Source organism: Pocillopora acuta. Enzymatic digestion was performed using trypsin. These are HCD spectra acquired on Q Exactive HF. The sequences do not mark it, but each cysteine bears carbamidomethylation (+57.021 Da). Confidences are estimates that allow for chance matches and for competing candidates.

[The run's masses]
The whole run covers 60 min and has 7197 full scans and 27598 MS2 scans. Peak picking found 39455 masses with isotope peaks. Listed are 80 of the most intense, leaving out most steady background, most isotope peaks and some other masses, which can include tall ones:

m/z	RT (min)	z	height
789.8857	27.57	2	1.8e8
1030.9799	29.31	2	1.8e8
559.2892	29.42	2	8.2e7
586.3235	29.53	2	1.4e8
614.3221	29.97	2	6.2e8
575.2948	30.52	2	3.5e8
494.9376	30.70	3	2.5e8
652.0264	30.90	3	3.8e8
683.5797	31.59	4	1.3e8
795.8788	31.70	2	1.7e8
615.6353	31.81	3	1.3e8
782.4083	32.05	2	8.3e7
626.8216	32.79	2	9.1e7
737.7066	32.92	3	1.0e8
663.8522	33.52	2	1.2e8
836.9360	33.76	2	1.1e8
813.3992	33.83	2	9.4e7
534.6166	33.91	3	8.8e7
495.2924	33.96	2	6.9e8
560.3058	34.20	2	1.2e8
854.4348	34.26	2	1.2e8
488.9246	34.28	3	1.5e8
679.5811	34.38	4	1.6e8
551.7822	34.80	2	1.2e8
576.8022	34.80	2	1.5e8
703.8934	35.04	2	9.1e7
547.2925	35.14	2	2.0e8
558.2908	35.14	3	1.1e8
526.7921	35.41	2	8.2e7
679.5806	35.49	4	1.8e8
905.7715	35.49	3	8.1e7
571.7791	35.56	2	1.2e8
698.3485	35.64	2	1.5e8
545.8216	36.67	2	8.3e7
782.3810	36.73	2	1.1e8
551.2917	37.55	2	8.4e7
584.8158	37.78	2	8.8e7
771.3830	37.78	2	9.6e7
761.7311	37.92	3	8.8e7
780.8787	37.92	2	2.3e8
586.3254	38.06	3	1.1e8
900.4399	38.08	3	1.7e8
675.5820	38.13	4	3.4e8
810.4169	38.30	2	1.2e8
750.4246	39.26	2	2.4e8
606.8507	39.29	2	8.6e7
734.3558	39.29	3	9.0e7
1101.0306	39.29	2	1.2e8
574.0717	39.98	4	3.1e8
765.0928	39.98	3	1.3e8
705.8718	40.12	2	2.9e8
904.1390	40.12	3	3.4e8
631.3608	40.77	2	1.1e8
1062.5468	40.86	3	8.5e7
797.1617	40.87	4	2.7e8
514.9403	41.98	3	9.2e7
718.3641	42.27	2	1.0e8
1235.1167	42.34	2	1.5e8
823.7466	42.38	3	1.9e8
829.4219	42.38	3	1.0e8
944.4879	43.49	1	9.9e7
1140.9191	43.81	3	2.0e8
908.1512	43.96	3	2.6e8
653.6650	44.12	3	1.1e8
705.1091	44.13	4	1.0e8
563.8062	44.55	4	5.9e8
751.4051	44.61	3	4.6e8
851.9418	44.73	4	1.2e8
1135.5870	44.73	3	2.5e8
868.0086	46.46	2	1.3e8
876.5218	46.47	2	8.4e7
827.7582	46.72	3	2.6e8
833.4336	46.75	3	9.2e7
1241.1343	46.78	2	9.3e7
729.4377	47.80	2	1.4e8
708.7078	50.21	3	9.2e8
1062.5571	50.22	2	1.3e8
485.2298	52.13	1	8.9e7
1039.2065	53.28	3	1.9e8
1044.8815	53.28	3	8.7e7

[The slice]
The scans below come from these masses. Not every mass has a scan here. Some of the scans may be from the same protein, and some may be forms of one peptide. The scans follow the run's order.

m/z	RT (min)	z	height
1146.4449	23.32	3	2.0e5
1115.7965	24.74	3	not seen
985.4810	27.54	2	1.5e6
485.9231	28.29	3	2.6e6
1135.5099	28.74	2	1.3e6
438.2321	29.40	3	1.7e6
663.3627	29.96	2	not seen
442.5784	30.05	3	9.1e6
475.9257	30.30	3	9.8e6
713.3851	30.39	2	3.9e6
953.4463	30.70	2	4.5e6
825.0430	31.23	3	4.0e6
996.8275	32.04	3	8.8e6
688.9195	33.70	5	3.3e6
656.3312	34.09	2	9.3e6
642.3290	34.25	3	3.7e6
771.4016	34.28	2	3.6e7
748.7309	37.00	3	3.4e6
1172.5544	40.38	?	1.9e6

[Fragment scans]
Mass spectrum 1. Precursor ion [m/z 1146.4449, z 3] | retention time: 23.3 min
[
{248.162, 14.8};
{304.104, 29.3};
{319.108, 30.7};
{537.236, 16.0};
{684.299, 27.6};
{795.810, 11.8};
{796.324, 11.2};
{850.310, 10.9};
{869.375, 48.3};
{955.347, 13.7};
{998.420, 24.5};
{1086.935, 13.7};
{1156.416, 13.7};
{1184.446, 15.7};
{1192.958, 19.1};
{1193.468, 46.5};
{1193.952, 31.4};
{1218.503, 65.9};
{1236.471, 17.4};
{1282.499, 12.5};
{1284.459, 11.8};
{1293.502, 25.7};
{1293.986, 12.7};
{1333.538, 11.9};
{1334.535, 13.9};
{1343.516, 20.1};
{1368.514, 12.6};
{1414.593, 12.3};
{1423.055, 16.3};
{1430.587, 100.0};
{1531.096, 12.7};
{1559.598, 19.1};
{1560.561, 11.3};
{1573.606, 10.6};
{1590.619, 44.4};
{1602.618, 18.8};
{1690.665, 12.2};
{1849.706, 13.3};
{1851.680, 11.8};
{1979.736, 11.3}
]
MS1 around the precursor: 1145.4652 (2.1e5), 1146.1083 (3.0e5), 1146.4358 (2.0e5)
First choice: CASGSQCVNSPDGHECVCPDGYEGQFCETK selected as M+2 (85%) / CASGSQCVN(+0.98)SPDGHECVCPDGYEGQFCETK selected as M+1 (10%)
Deamidation and a 13C precursor both add about 1 Da.
Source protein: Sushi, von Willebrand factor type A, EGF and pentraxin domain-containing protein 1 (PMEA_00005976, A0AAU9WDN6, Pocillopora meandrina)
Ions assigned for the first candidate: 248.162 y2, 537.236 y4, 684.299 y5, 869.375 y7, 998.420 y8, 1218.503 y10, 1333.538 y11, 1430.587 y12, 1590.619 y13, 795.810 y13^2, 1849.706 y15, 1086.935 y18^2, 1192.958 y20^2, 1236.471 y21^2, 1293.502 y22^2, 1423.055 y24^2, 1602.618 y28^2, 319.108 b3, 850.310 b8, 1573.606 y13-17, 1184.446 y20-17^2, 1334.535 y23-17^2, 1193.468 y20^2 isotope

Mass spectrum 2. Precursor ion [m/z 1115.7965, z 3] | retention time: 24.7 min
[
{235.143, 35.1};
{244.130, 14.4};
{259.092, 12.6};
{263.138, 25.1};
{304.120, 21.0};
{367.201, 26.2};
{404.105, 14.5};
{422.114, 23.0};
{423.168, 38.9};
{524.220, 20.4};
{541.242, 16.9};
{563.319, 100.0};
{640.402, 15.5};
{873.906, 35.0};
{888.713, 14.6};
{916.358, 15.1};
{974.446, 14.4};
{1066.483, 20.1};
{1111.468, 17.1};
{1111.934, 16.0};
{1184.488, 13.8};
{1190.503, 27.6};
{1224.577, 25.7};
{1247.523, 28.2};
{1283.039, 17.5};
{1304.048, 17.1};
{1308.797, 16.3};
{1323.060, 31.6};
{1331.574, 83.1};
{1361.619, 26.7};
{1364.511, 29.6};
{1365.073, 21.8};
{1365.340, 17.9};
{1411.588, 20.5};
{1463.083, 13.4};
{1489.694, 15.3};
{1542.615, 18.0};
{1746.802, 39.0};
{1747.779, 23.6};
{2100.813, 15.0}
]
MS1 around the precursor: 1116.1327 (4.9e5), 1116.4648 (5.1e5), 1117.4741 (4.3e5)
First choice: YVCTCPANSACNSNPCGAHGTCETLPVGYK (90%)
Source protein: Sushi, von Willebrand factor type A, EGF and pentraxin domain-containing protein 1 (PMEA_00005976, A0AAU9WDN6, Pocillopora meandrina)
Ions assigned: 367.201 y3, 563.319 y5, 1224.577 y11, 1489.694 y14, 1746.802 y16, 873.906 y16^2, 974.446 y18^2, 1111.468 y20^2, 1190.503 y22^2, 1247.523 y23^2, 1283.039 y24^2, 1331.574 y25^2, 1411.588 y26^2, 263.138 b2, 423.168 b3, 524.220 b4, 1323.060 y25-17^2, 235.143 a2, 404.105 CTC-18 internal, 422.114 CTC internal

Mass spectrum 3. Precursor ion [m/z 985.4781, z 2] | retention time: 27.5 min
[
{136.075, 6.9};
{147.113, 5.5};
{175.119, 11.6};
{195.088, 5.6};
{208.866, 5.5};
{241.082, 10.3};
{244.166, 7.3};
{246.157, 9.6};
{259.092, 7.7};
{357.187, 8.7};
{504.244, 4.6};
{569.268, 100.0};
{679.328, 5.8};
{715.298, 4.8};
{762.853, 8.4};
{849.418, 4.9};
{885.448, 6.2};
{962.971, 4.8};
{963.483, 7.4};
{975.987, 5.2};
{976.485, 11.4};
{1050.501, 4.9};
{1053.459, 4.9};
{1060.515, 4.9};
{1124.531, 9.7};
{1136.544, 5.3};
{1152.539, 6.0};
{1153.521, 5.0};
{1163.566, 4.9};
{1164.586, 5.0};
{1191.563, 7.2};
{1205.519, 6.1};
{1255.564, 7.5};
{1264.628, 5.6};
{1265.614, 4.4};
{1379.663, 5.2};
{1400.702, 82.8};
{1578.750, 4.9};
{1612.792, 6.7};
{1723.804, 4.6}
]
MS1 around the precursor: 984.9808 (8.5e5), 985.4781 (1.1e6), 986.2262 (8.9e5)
First choice: AERPDPQATVTAVEEEAR selected as M+1 (40%)
Source protein: FERM domain-containing protein (PMEA_00003672, A0AAU9WAT4, Pocillopora meandrina), if the peptide is right
Ions assigned: 175.119 y1, 246.157 y2, 504.244 y4, 1400.702 y13, 1612.792 y15, 357.187 b3, 569.268 b5, 1723.804 b16, 975.987 precursor-18^2, 976.485 precursor-17^2, 241.082 EE-18 internal, 259.092 EE internal

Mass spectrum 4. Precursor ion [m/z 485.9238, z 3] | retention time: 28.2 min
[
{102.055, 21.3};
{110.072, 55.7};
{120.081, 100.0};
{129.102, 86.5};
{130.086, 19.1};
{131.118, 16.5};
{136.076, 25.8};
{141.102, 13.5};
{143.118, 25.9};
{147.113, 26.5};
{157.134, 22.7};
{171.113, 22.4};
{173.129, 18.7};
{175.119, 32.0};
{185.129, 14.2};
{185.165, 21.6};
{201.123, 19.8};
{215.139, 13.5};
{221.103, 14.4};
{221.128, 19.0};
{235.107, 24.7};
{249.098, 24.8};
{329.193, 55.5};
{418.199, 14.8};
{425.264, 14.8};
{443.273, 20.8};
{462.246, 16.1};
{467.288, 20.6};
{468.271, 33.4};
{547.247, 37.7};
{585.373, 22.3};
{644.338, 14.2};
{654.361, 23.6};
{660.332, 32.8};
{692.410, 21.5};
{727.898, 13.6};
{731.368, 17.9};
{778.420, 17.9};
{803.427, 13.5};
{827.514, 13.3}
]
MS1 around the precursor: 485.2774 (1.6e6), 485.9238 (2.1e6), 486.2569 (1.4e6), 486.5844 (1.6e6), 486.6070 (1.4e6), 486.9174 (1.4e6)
First choice: APEVETHSFLIGR (90%)
Source protein: FERM domain-containing protein (PMEA_00003672, A0AAU9WAT4, Pocillopora meandrina)
Ions assigned: 175.119 y1, 692.410 y6, 644.338 y11^2, 462.246 y12^3, 141.102 a2, 102.055 imm E, 110.072 imm H, 120.081 imm F

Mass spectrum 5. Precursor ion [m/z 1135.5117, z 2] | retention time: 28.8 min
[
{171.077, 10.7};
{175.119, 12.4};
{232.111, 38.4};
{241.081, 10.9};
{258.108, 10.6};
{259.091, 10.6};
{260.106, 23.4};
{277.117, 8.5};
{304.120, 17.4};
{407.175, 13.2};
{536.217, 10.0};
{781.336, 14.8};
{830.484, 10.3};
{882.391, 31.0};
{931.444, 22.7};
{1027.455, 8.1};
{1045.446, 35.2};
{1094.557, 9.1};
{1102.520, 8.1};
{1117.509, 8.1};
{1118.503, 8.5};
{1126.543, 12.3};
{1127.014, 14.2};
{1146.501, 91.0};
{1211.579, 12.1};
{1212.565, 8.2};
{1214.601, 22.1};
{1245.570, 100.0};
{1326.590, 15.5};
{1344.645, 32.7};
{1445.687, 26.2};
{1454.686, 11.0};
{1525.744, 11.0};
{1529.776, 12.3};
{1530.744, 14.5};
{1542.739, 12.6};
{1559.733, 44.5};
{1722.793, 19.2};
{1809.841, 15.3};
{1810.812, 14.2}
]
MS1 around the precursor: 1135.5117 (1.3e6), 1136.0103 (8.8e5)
First choice: STSANSYNTVVTYTCNQGFR (99%)
Source protein: Sushi, von Willebrand factor type A, EGF and pentraxin domain-containing protein 1 (PMEA_00005976, A0AAU9WDN6, Pocillopora meandrina)
Ions assigned: 175.119 y1, 781.336 y6, 882.391 y7, 1045.446 y8, 1146.501 y9, 1245.570 y10, 1344.645 y11, 1445.687 y12, 1559.733 y13, 1722.793 y14, 1809.841 y15, 171.077 b2-18, 258.108 b3-18

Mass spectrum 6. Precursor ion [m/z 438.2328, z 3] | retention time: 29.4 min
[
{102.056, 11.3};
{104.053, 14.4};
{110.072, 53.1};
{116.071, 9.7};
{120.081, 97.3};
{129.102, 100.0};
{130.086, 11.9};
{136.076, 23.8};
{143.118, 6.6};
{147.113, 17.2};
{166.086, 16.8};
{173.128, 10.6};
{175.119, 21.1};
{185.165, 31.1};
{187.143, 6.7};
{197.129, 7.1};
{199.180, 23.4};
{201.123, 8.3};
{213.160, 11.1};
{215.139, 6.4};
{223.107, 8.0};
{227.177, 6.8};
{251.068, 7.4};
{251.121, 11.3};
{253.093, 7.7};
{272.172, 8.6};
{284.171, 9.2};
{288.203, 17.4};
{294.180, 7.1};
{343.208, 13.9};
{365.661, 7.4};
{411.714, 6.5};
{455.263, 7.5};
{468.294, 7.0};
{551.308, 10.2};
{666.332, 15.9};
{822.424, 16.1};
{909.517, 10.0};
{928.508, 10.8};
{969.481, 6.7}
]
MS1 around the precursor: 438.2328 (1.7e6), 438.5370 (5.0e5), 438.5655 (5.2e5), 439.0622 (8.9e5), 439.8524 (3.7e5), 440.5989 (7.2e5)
First choice: LVMFGVDAHPAR (99%)
Source protein: FERM domain-containing protein (PMEA_00003672, A0AAU9WAT4, Pocillopora meandrina)
Ions assigned: 175.119 y1, 343.208 y3, 551.308 y5, 666.332 y6, 822.424 y8, 411.714 y8^2, 969.481 y9, 213.160 b2, 185.165 a2, 104.053 imm M, 110.072 imm H, 120.081 imm F

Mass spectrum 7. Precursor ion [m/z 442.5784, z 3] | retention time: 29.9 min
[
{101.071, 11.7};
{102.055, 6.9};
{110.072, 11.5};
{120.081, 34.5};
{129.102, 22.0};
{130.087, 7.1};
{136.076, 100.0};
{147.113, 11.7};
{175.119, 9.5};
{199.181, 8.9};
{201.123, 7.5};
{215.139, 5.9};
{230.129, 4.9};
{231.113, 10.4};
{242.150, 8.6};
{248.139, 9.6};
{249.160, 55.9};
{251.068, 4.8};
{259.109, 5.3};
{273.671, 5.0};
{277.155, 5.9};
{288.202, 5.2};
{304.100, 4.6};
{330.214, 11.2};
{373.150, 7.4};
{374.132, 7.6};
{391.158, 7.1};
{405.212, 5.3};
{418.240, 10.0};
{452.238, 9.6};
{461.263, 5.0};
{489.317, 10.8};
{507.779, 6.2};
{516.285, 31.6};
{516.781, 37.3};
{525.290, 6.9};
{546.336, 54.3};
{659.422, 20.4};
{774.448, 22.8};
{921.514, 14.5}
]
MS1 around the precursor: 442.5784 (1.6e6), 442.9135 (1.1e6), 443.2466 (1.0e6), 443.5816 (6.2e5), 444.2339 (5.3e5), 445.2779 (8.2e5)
First choice: YIQFDLGSVRK (99%)
Source protein: Sushi, von Willebrand factor type A, EGF and pentraxin domain-containing protein 1 (PMEA_00005976, A0AAU9WDN6, Pocillopora meandrina)
Ions assigned: 147.113 y1, 489.317 y4, 546.336 y5, 273.671 y5^2, 659.422 y6, 330.214 y6^2, 774.448 y7, 921.514 y8, 461.263 y8^2, 525.290 y9^2, 277.155 b2, 405.212 b3, 129.102 y1-18, 130.087 y1-17, 516.285 y9-18^2, 516.781 y9-17^2, 249.160 a2, 242.150 IQ internal, 391.158 QFD internal, 101.071 imm Q, 120.081 imm F, 136.076 imm Y

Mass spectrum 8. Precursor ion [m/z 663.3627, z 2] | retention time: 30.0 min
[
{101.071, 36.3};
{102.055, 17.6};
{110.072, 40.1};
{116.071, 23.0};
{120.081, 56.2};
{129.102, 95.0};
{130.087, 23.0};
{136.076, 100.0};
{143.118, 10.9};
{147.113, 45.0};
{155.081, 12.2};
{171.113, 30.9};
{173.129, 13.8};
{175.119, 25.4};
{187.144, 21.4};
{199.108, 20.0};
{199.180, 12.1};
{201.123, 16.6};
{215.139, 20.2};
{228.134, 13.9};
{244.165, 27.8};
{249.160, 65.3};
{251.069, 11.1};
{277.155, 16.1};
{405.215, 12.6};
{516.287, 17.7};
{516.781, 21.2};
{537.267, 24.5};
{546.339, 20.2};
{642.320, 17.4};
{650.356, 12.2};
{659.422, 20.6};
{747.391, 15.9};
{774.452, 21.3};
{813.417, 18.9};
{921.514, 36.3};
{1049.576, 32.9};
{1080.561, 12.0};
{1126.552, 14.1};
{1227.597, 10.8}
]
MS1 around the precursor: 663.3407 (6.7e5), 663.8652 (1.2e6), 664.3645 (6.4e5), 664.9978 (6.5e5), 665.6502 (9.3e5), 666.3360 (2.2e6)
Same neutral mass as scan 7, in a different charge state and at about the same time. Shared peaks include that scan's b2, b3, y1, y5, y6, y7 and y8.
First choice: YIQFDLGSVRK (99%)
Source protein: Sushi, von Willebrand factor type A, EGF and pentraxin domain-containing protein 1 (PMEA_00005976, A0AAU9WDN6, Pocillopora meandrina)
Ions assigned: 147.113 y1, 546.339 y5, 659.422 y6, 774.452 y7, 921.514 y8, 1049.576 y9, 277.155 b2, 405.215 b3, 129.102 y1-18, 130.087 y1-17, 516.287 y9-18^2, 516.781 y9-17^2, 249.160 a2, 143.118 LG-28 internal, 171.113 LG internal, 101.071 imm Q, 120.081 imm F, 136.076 imm Y

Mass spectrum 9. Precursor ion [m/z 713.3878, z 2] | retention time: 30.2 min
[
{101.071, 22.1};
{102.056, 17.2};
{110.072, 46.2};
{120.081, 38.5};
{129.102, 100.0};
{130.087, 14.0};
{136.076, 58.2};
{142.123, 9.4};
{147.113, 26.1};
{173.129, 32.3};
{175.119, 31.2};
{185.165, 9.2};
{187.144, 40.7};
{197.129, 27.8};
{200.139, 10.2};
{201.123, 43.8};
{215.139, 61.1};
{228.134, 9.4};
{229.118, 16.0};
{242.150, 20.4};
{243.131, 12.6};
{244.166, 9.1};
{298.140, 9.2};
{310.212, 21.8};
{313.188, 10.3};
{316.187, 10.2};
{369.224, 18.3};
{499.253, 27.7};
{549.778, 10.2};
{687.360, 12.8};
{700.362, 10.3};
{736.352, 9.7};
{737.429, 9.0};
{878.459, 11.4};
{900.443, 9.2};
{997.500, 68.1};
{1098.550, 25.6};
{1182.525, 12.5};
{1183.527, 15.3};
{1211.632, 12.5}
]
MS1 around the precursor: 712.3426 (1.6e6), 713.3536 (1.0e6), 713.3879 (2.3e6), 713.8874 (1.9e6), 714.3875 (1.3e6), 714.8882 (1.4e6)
First choice: ITITPAEYFKDK (99%)
Source protein: Sushi, von Willebrand factor type A, EGF and pentraxin domain-containing protein 1 (PMEA_00005976, A0AAU9WDN6, Pocillopora meandrina)
Ions assigned: 147.113 y1, 700.362 y5, 900.443 y7, 997.500 y8, 499.253 y8^2, 1098.550 y9, 549.778 y9^2, 1211.632 y10, 215.139 b2, 129.102 y1-18, 130.087 y1-17, 197.129 b2-18, 310.212 b3-18, 187.144 a2, 298.140 PAE internal, 316.187 TIT internal, 102.056 imm E, 120.081 imm F, 136.076 imm Y

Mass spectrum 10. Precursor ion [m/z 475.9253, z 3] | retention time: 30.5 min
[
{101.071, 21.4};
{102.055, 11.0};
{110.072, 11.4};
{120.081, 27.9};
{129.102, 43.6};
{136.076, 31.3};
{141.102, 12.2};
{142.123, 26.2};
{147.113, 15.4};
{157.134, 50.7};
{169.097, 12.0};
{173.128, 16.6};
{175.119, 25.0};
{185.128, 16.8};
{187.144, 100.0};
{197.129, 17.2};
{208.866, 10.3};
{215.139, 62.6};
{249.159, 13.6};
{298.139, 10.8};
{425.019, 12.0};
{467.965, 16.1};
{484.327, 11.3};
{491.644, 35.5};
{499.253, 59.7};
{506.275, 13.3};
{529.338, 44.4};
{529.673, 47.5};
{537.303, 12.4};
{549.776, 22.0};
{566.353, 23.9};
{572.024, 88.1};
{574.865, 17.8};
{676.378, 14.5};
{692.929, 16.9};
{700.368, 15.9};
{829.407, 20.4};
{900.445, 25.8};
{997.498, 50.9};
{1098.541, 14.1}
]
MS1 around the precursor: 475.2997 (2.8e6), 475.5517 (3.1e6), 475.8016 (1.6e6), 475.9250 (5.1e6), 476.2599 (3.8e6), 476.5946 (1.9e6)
Same neutral mass as scan 9, at another charge and at about the same time. Shared peaks include that scan's b2, y1, y5, y7, y8, y8^2, y9 and y9^2.
First choice: ITITPAEYFKDK (99%)
Source protein: Sushi, von Willebrand factor type A, EGF and pentraxin domain-containing protein 1 (PMEA_00005976, A0AAU9WDN6, Pocillopora meandrina)
Ions assigned: 147.113 y1, 537.303 y4, 700.368 y5, 829.407 y6, 900.445 y7, 997.498 y8, 499.253 y8^2, 1098.541 y9, 549.776 y9^2, 215.139 b2, 129.102 y1-18, 197.129 b2-18, 187.144 a2, 141.102 PA-28 internal, 169.097 PA internal, 298.139 PAE internal, 102.055 imm E, 120.081 imm F, 136.076 imm Y

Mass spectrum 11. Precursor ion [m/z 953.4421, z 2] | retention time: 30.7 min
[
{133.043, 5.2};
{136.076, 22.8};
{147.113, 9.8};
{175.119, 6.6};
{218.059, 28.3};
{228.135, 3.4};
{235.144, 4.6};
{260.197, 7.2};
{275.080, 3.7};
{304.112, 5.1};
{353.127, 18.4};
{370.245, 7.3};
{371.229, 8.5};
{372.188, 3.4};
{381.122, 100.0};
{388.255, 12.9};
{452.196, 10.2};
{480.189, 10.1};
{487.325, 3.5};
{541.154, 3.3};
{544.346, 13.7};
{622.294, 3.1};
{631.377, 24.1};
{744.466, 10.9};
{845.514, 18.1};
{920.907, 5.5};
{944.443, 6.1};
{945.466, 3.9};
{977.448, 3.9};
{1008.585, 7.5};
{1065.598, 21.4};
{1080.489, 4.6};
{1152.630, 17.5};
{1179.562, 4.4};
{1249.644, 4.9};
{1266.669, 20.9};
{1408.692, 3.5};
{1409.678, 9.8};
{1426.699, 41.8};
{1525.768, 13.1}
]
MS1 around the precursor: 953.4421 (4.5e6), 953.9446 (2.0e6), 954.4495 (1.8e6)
First choice: CGYVCNSGYTLSGVQIK (99%)
Source protein: Sushi, von Willebrand factor type A, EGF and pentraxin domain-containing protein 1 (PMEA_00005976, A0AAU9WDN6, Pocillopora meandrina)
Ions assigned: 147.113 y1, 260.197 y2, 388.255 y3, 487.325 y4, 544.346 y5, 631.377 y6, 744.466 y7, 845.514 y8, 1065.598 y10, 1152.630 y11, 1266.669 y12, 1426.699 y13, 1525.768 y14, 218.059 b2, 381.122 b3, 480.189 b4, 370.245 y3-18, 371.229 y3-17, 1249.644 y12-17, 1408.692 y13-18, 1409.678 y13-17, 133.043 a1, 353.127 a3, 452.196 a4, 944.443 precursor-18^2, 228.135 VQ internal, 275.080 CN internal, 372.188 SGVQ internal, 136.076 imm Y

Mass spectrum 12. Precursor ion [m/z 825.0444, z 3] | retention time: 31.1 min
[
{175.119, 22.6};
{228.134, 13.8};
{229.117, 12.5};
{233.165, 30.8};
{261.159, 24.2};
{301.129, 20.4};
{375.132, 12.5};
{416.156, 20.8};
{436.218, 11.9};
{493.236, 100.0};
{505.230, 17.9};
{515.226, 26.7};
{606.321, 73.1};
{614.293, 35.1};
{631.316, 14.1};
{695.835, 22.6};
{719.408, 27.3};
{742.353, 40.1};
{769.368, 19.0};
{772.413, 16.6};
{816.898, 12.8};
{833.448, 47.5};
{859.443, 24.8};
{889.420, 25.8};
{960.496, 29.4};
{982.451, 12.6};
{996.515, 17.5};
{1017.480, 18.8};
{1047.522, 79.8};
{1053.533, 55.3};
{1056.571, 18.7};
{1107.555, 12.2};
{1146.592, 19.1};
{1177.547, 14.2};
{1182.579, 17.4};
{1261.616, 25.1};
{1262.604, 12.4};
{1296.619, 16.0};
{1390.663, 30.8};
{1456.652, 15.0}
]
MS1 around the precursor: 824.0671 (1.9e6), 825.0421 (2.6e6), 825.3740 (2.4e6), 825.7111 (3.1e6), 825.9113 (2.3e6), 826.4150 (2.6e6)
First choice: YHDVVQFQCNEGYNLIGSSSR (99%)
Source protein: Sushi, von Willebrand factor type A, EGF and pentraxin domain-containing protein 1 (PMEA_00005976, A0AAU9WDN6, Pocillopora meandrina)
Ions assigned: 175.119 y1, 436.218 y4, 493.236 y5, 606.321 y6, 719.408 y7, 833.448 y8, 996.515 y9, 1053.533 y10, 1182.579 y11, 1296.619 y12, 1456.652 y13, 301.129 b2, 416.156 b3, 515.226 b4, 614.293 b5, 742.353 b6, 889.420 b7, 1017.480 b8, 228.134 VQ internal
Probably mixed in: LFEDVSTSHEAFLR [z=2] - 261.159 b2, 505.230 b4, 772.413 y6, 859.443 y7, 960.496 y8, 1047.522 y9, 1146.592 y10, 1261.616 y11, 1390.663 y12

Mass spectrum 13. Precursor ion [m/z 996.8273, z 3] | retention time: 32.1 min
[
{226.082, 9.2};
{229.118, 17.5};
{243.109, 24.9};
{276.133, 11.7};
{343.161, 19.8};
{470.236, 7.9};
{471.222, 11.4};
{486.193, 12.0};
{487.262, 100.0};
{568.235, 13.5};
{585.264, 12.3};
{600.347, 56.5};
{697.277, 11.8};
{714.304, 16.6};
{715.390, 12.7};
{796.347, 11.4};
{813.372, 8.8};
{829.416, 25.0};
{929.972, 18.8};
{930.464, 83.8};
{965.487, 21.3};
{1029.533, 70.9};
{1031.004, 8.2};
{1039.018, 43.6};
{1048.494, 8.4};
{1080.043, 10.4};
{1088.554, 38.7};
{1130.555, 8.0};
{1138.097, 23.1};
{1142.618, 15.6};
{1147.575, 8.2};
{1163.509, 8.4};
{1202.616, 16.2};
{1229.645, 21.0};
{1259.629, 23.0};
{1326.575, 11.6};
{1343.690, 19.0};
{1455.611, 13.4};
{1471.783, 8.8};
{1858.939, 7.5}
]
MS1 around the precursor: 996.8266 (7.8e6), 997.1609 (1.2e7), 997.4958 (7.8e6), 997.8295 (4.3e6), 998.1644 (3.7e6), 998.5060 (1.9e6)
First choice: DINQNEVVFAGNTDKNSIVTNDIPSAGR (99%)
Source protein: Sushi, von Willebrand factor type A, EGF and pentraxin domain-containing protein 1 (PMEA_00005976, A0AAU9WDN6, Pocillopora meandrina)
Ions assigned: 487.262 y5, 600.347 y6, 829.416 y8, 930.464 y9, 1029.533 y10, 1142.618 y11, 1229.645 y12, 1343.690 y13, 1471.783 y14, 1858.939 y18, 929.972 y18^2, 965.487 y19^2, 1039.018 y20^2, 1088.554 y21^2, 1138.097 y22^2, 1202.616 y23^2, 1259.629 y24^2, 229.118 b2, 343.161 b3, 471.222 b4, 585.264 b5, 714.304 b6, 813.372 b7, 1130.555 b10, 470.236 y5-17, 1080.043 y21-17^2, 568.235 b5-17, 697.277 b6-17, 796.347 b7-17, 243.109 NQ internal, 276.133 FAG internal, 486.193 NQNE internal

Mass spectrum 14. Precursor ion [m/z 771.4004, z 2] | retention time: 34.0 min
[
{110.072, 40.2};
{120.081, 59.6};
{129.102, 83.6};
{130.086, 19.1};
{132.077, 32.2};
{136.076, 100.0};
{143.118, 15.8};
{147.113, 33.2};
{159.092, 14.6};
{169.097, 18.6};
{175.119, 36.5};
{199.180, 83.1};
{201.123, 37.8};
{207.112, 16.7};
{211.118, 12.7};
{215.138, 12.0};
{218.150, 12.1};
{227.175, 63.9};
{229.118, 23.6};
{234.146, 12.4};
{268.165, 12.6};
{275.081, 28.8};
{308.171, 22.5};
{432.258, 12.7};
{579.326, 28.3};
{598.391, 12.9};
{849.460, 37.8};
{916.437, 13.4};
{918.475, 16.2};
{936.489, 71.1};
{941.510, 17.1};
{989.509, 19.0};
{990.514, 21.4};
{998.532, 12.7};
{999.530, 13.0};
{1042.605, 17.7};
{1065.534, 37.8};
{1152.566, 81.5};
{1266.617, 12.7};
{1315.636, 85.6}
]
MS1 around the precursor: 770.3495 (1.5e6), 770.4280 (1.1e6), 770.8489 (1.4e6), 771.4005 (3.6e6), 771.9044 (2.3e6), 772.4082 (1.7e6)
First choice: ILYSESGNVFSGIR (99%)
Source protein: Sushi, von Willebrand factor type A, EGF and pentraxin domain-containing protein 1 (PMEA_00005976, A0AAU9WDN6, Pocillopora meandrina)
Ions assigned: 175.119 y1, 432.258 y4, 579.326 y5, 849.460 y8, 936.489 y9, 1065.534 y10, 1152.566 y11, 1315.636 y12, 227.175 b2, 918.475 y9-18, 199.180 a2, 120.081 imm F, 136.076 imm Y

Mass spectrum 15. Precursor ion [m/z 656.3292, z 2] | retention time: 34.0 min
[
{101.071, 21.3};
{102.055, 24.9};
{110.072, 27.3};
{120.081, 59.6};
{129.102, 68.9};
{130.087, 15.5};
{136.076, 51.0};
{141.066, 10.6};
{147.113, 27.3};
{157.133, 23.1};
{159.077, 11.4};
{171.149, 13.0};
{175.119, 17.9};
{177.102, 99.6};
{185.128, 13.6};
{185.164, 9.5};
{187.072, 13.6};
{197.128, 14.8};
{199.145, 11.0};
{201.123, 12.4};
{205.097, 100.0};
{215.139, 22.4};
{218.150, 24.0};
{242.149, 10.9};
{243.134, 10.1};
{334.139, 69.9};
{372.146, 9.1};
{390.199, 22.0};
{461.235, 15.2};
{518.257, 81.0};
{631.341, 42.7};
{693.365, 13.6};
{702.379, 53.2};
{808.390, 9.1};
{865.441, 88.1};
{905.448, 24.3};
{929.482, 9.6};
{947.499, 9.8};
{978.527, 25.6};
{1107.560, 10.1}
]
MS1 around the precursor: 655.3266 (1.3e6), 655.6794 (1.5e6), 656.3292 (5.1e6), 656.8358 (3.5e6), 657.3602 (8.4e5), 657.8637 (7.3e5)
First choice: GFEIYAIGAGDAK (90%)
Source protein: VWFA domain-containing protein (pdam_00004422, A0A3M6USS9, Pocillopora damicornis)
Ions assigned: 147.113 y1, 218.150 y2, 390.199 y4, 461.235 y5, 518.257 y6, 631.341 y7, 702.379 y8, 865.441 y9, 978.527 y10, 1107.560 y11, 205.097 b2, 334.139 b3, 129.102 y1-18, 130.087 y1-17, 201.123 y2-17, 177.102 a2, 157.133 AI-28 internal, 159.077 DA-28 internal, 185.128 AI internal, 187.072 DA internal, 215.139 EI-28 internal, 242.149 AIG internal, 243.134 EI internal, 102.055 imm E, 120.081 imm F, 136.076 imm Y

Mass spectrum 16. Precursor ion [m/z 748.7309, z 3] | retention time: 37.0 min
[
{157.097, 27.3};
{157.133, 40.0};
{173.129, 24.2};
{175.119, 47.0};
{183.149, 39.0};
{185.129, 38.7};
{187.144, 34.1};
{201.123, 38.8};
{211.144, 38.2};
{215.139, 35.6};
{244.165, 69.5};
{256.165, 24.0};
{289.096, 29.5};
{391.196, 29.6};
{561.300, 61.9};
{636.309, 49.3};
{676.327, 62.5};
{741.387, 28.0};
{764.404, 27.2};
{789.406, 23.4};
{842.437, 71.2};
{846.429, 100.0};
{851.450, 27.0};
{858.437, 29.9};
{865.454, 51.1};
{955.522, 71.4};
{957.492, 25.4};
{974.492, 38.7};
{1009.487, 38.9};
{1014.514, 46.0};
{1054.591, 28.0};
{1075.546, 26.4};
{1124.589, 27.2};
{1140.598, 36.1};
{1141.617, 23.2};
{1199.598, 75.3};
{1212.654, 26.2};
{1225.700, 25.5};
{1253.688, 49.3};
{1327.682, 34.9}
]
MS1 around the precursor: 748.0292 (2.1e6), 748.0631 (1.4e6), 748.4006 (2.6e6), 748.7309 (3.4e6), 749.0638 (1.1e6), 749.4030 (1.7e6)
First choice: LSCQVTLLDGTVLTTDHLQK selected as M+2 (90%)
Source protein: FERM domain-containing protein (PMEA_00003672, A0AAU9WAT4, Pocillopora meandrina)
Ions assigned: 741.387 y6, 842.437 y7, 955.522 y8, 1054.591 y9, 1212.654 y11, 1327.682 y12, 201.123 b2, 173.129 a2

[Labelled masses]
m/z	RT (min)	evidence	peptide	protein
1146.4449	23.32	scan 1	CASGSQCVNSPDGHECVCPDGYEGQFCETK selected as M+2	Sushi, von Willebrand factor type A, EGF and pentraxin domain-containing protein 1 (A0AAU9WDN6)
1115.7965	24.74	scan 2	YVCTCPANSACNSNPCGAHGTCETLPVGYK	Sushi, von Willebrand factor type A, EGF and pentraxin domain-containing protein 1 (A0AAU9WDN6)
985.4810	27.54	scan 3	AERPDPQATVTAVEEEAR selected as M+1 (only a guess)	FERM domain-containing protein (A0AAU9WAT4), if the peptide is right
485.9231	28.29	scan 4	APEVETHSFLIGR	FERM domain-containing protein (A0AAU9WAT4)
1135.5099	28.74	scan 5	STSANSYNTVVTYTCNQGFR	Sushi, von Willebrand factor type A, EGF and pentraxin domain-containing protein 1 (A0AAU9WDN6)
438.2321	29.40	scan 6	LVMFGVDAHPAR	FERM domain-containing protein (A0AAU9WAT4)
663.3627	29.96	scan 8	YIQFDLGSVRK	Sushi, von Willebrand factor type A, EGF and pentraxin domain-containing protein 1 (A0AAU9WDN6)
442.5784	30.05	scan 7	YIQFDLGSVRK	Sushi, von Willebrand factor type A, EGF and pentraxin domain-containing protein 1 (A0AAU9WDN6)
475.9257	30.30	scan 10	ITITPAEYFKDK	Sushi, von Willebrand factor type A, EGF and pentraxin domain-containing protein 1 (A0AAU9WDN6)
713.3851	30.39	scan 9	ITITPAEYFKDK	Sushi, von Willebrand factor type A, EGF and pentraxin domain-containing protein 1 (A0AAU9WDN6)
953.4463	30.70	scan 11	CGYVCNSGYTLSGVQIK	Sushi, von Willebrand factor type A, EGF and pentraxin domain-containing protein 1 (A0AAU9WDN6)
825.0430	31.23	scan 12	YHDVVQFQCNEGYNLIGSSSR	Sushi, von Willebrand factor type A, EGF and pentraxin domain-containing protein 1 (A0AAU9WDN6)
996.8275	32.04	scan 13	DINQNEVVFAGNTDKNSIVTNDIPSAGR	Sushi, von Willebrand factor type A, EGF and pentraxin domain-containing protein 1 (A0AAU9WDN6)
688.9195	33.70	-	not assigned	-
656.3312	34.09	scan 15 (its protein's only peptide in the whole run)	GFEIYAIGAGDAK	VWFA domain-containing protein (A0A3M6USS9) (rests on one peptide)
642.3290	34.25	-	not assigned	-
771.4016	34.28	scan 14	ILYSESGNVFSGIR	Sushi, von Willebrand factor type A, EGF and pentraxin domain-containing protein 1 (A0AAU9WDN6)
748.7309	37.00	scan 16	LSCQVTLLDGTVLTTDHLQK selected as M+2	FERM domain-containing protein (A0AAU9WAT4)
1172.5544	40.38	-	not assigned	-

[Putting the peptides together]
- Scans 1, 2, 5, 7, 8, 9, 10, 11, 12, 13 and 14: 9 peptides of Sushi, von Willebrand factor type A, EGF and pentraxin domain-containing protein 1 (PMEA_00005976, A0AAU9WDN6, Pocillopora meandrina). These scans cover residues 93-103, 125-166, 615-631, 691-702, 1200-1229, 1634-1663, 1933-1952 and 2113-2133 of its 2435 residues.
- Scans 4, 6 and 16: 3 peptides of FERM domain-containing protein (PMEA_00003672, A0AAU9WAT4, Pocillopora meandrina). These scans cover residues 29-48, 214-225 and 761-773 of its 974 residues. Scan 3 may belong here too.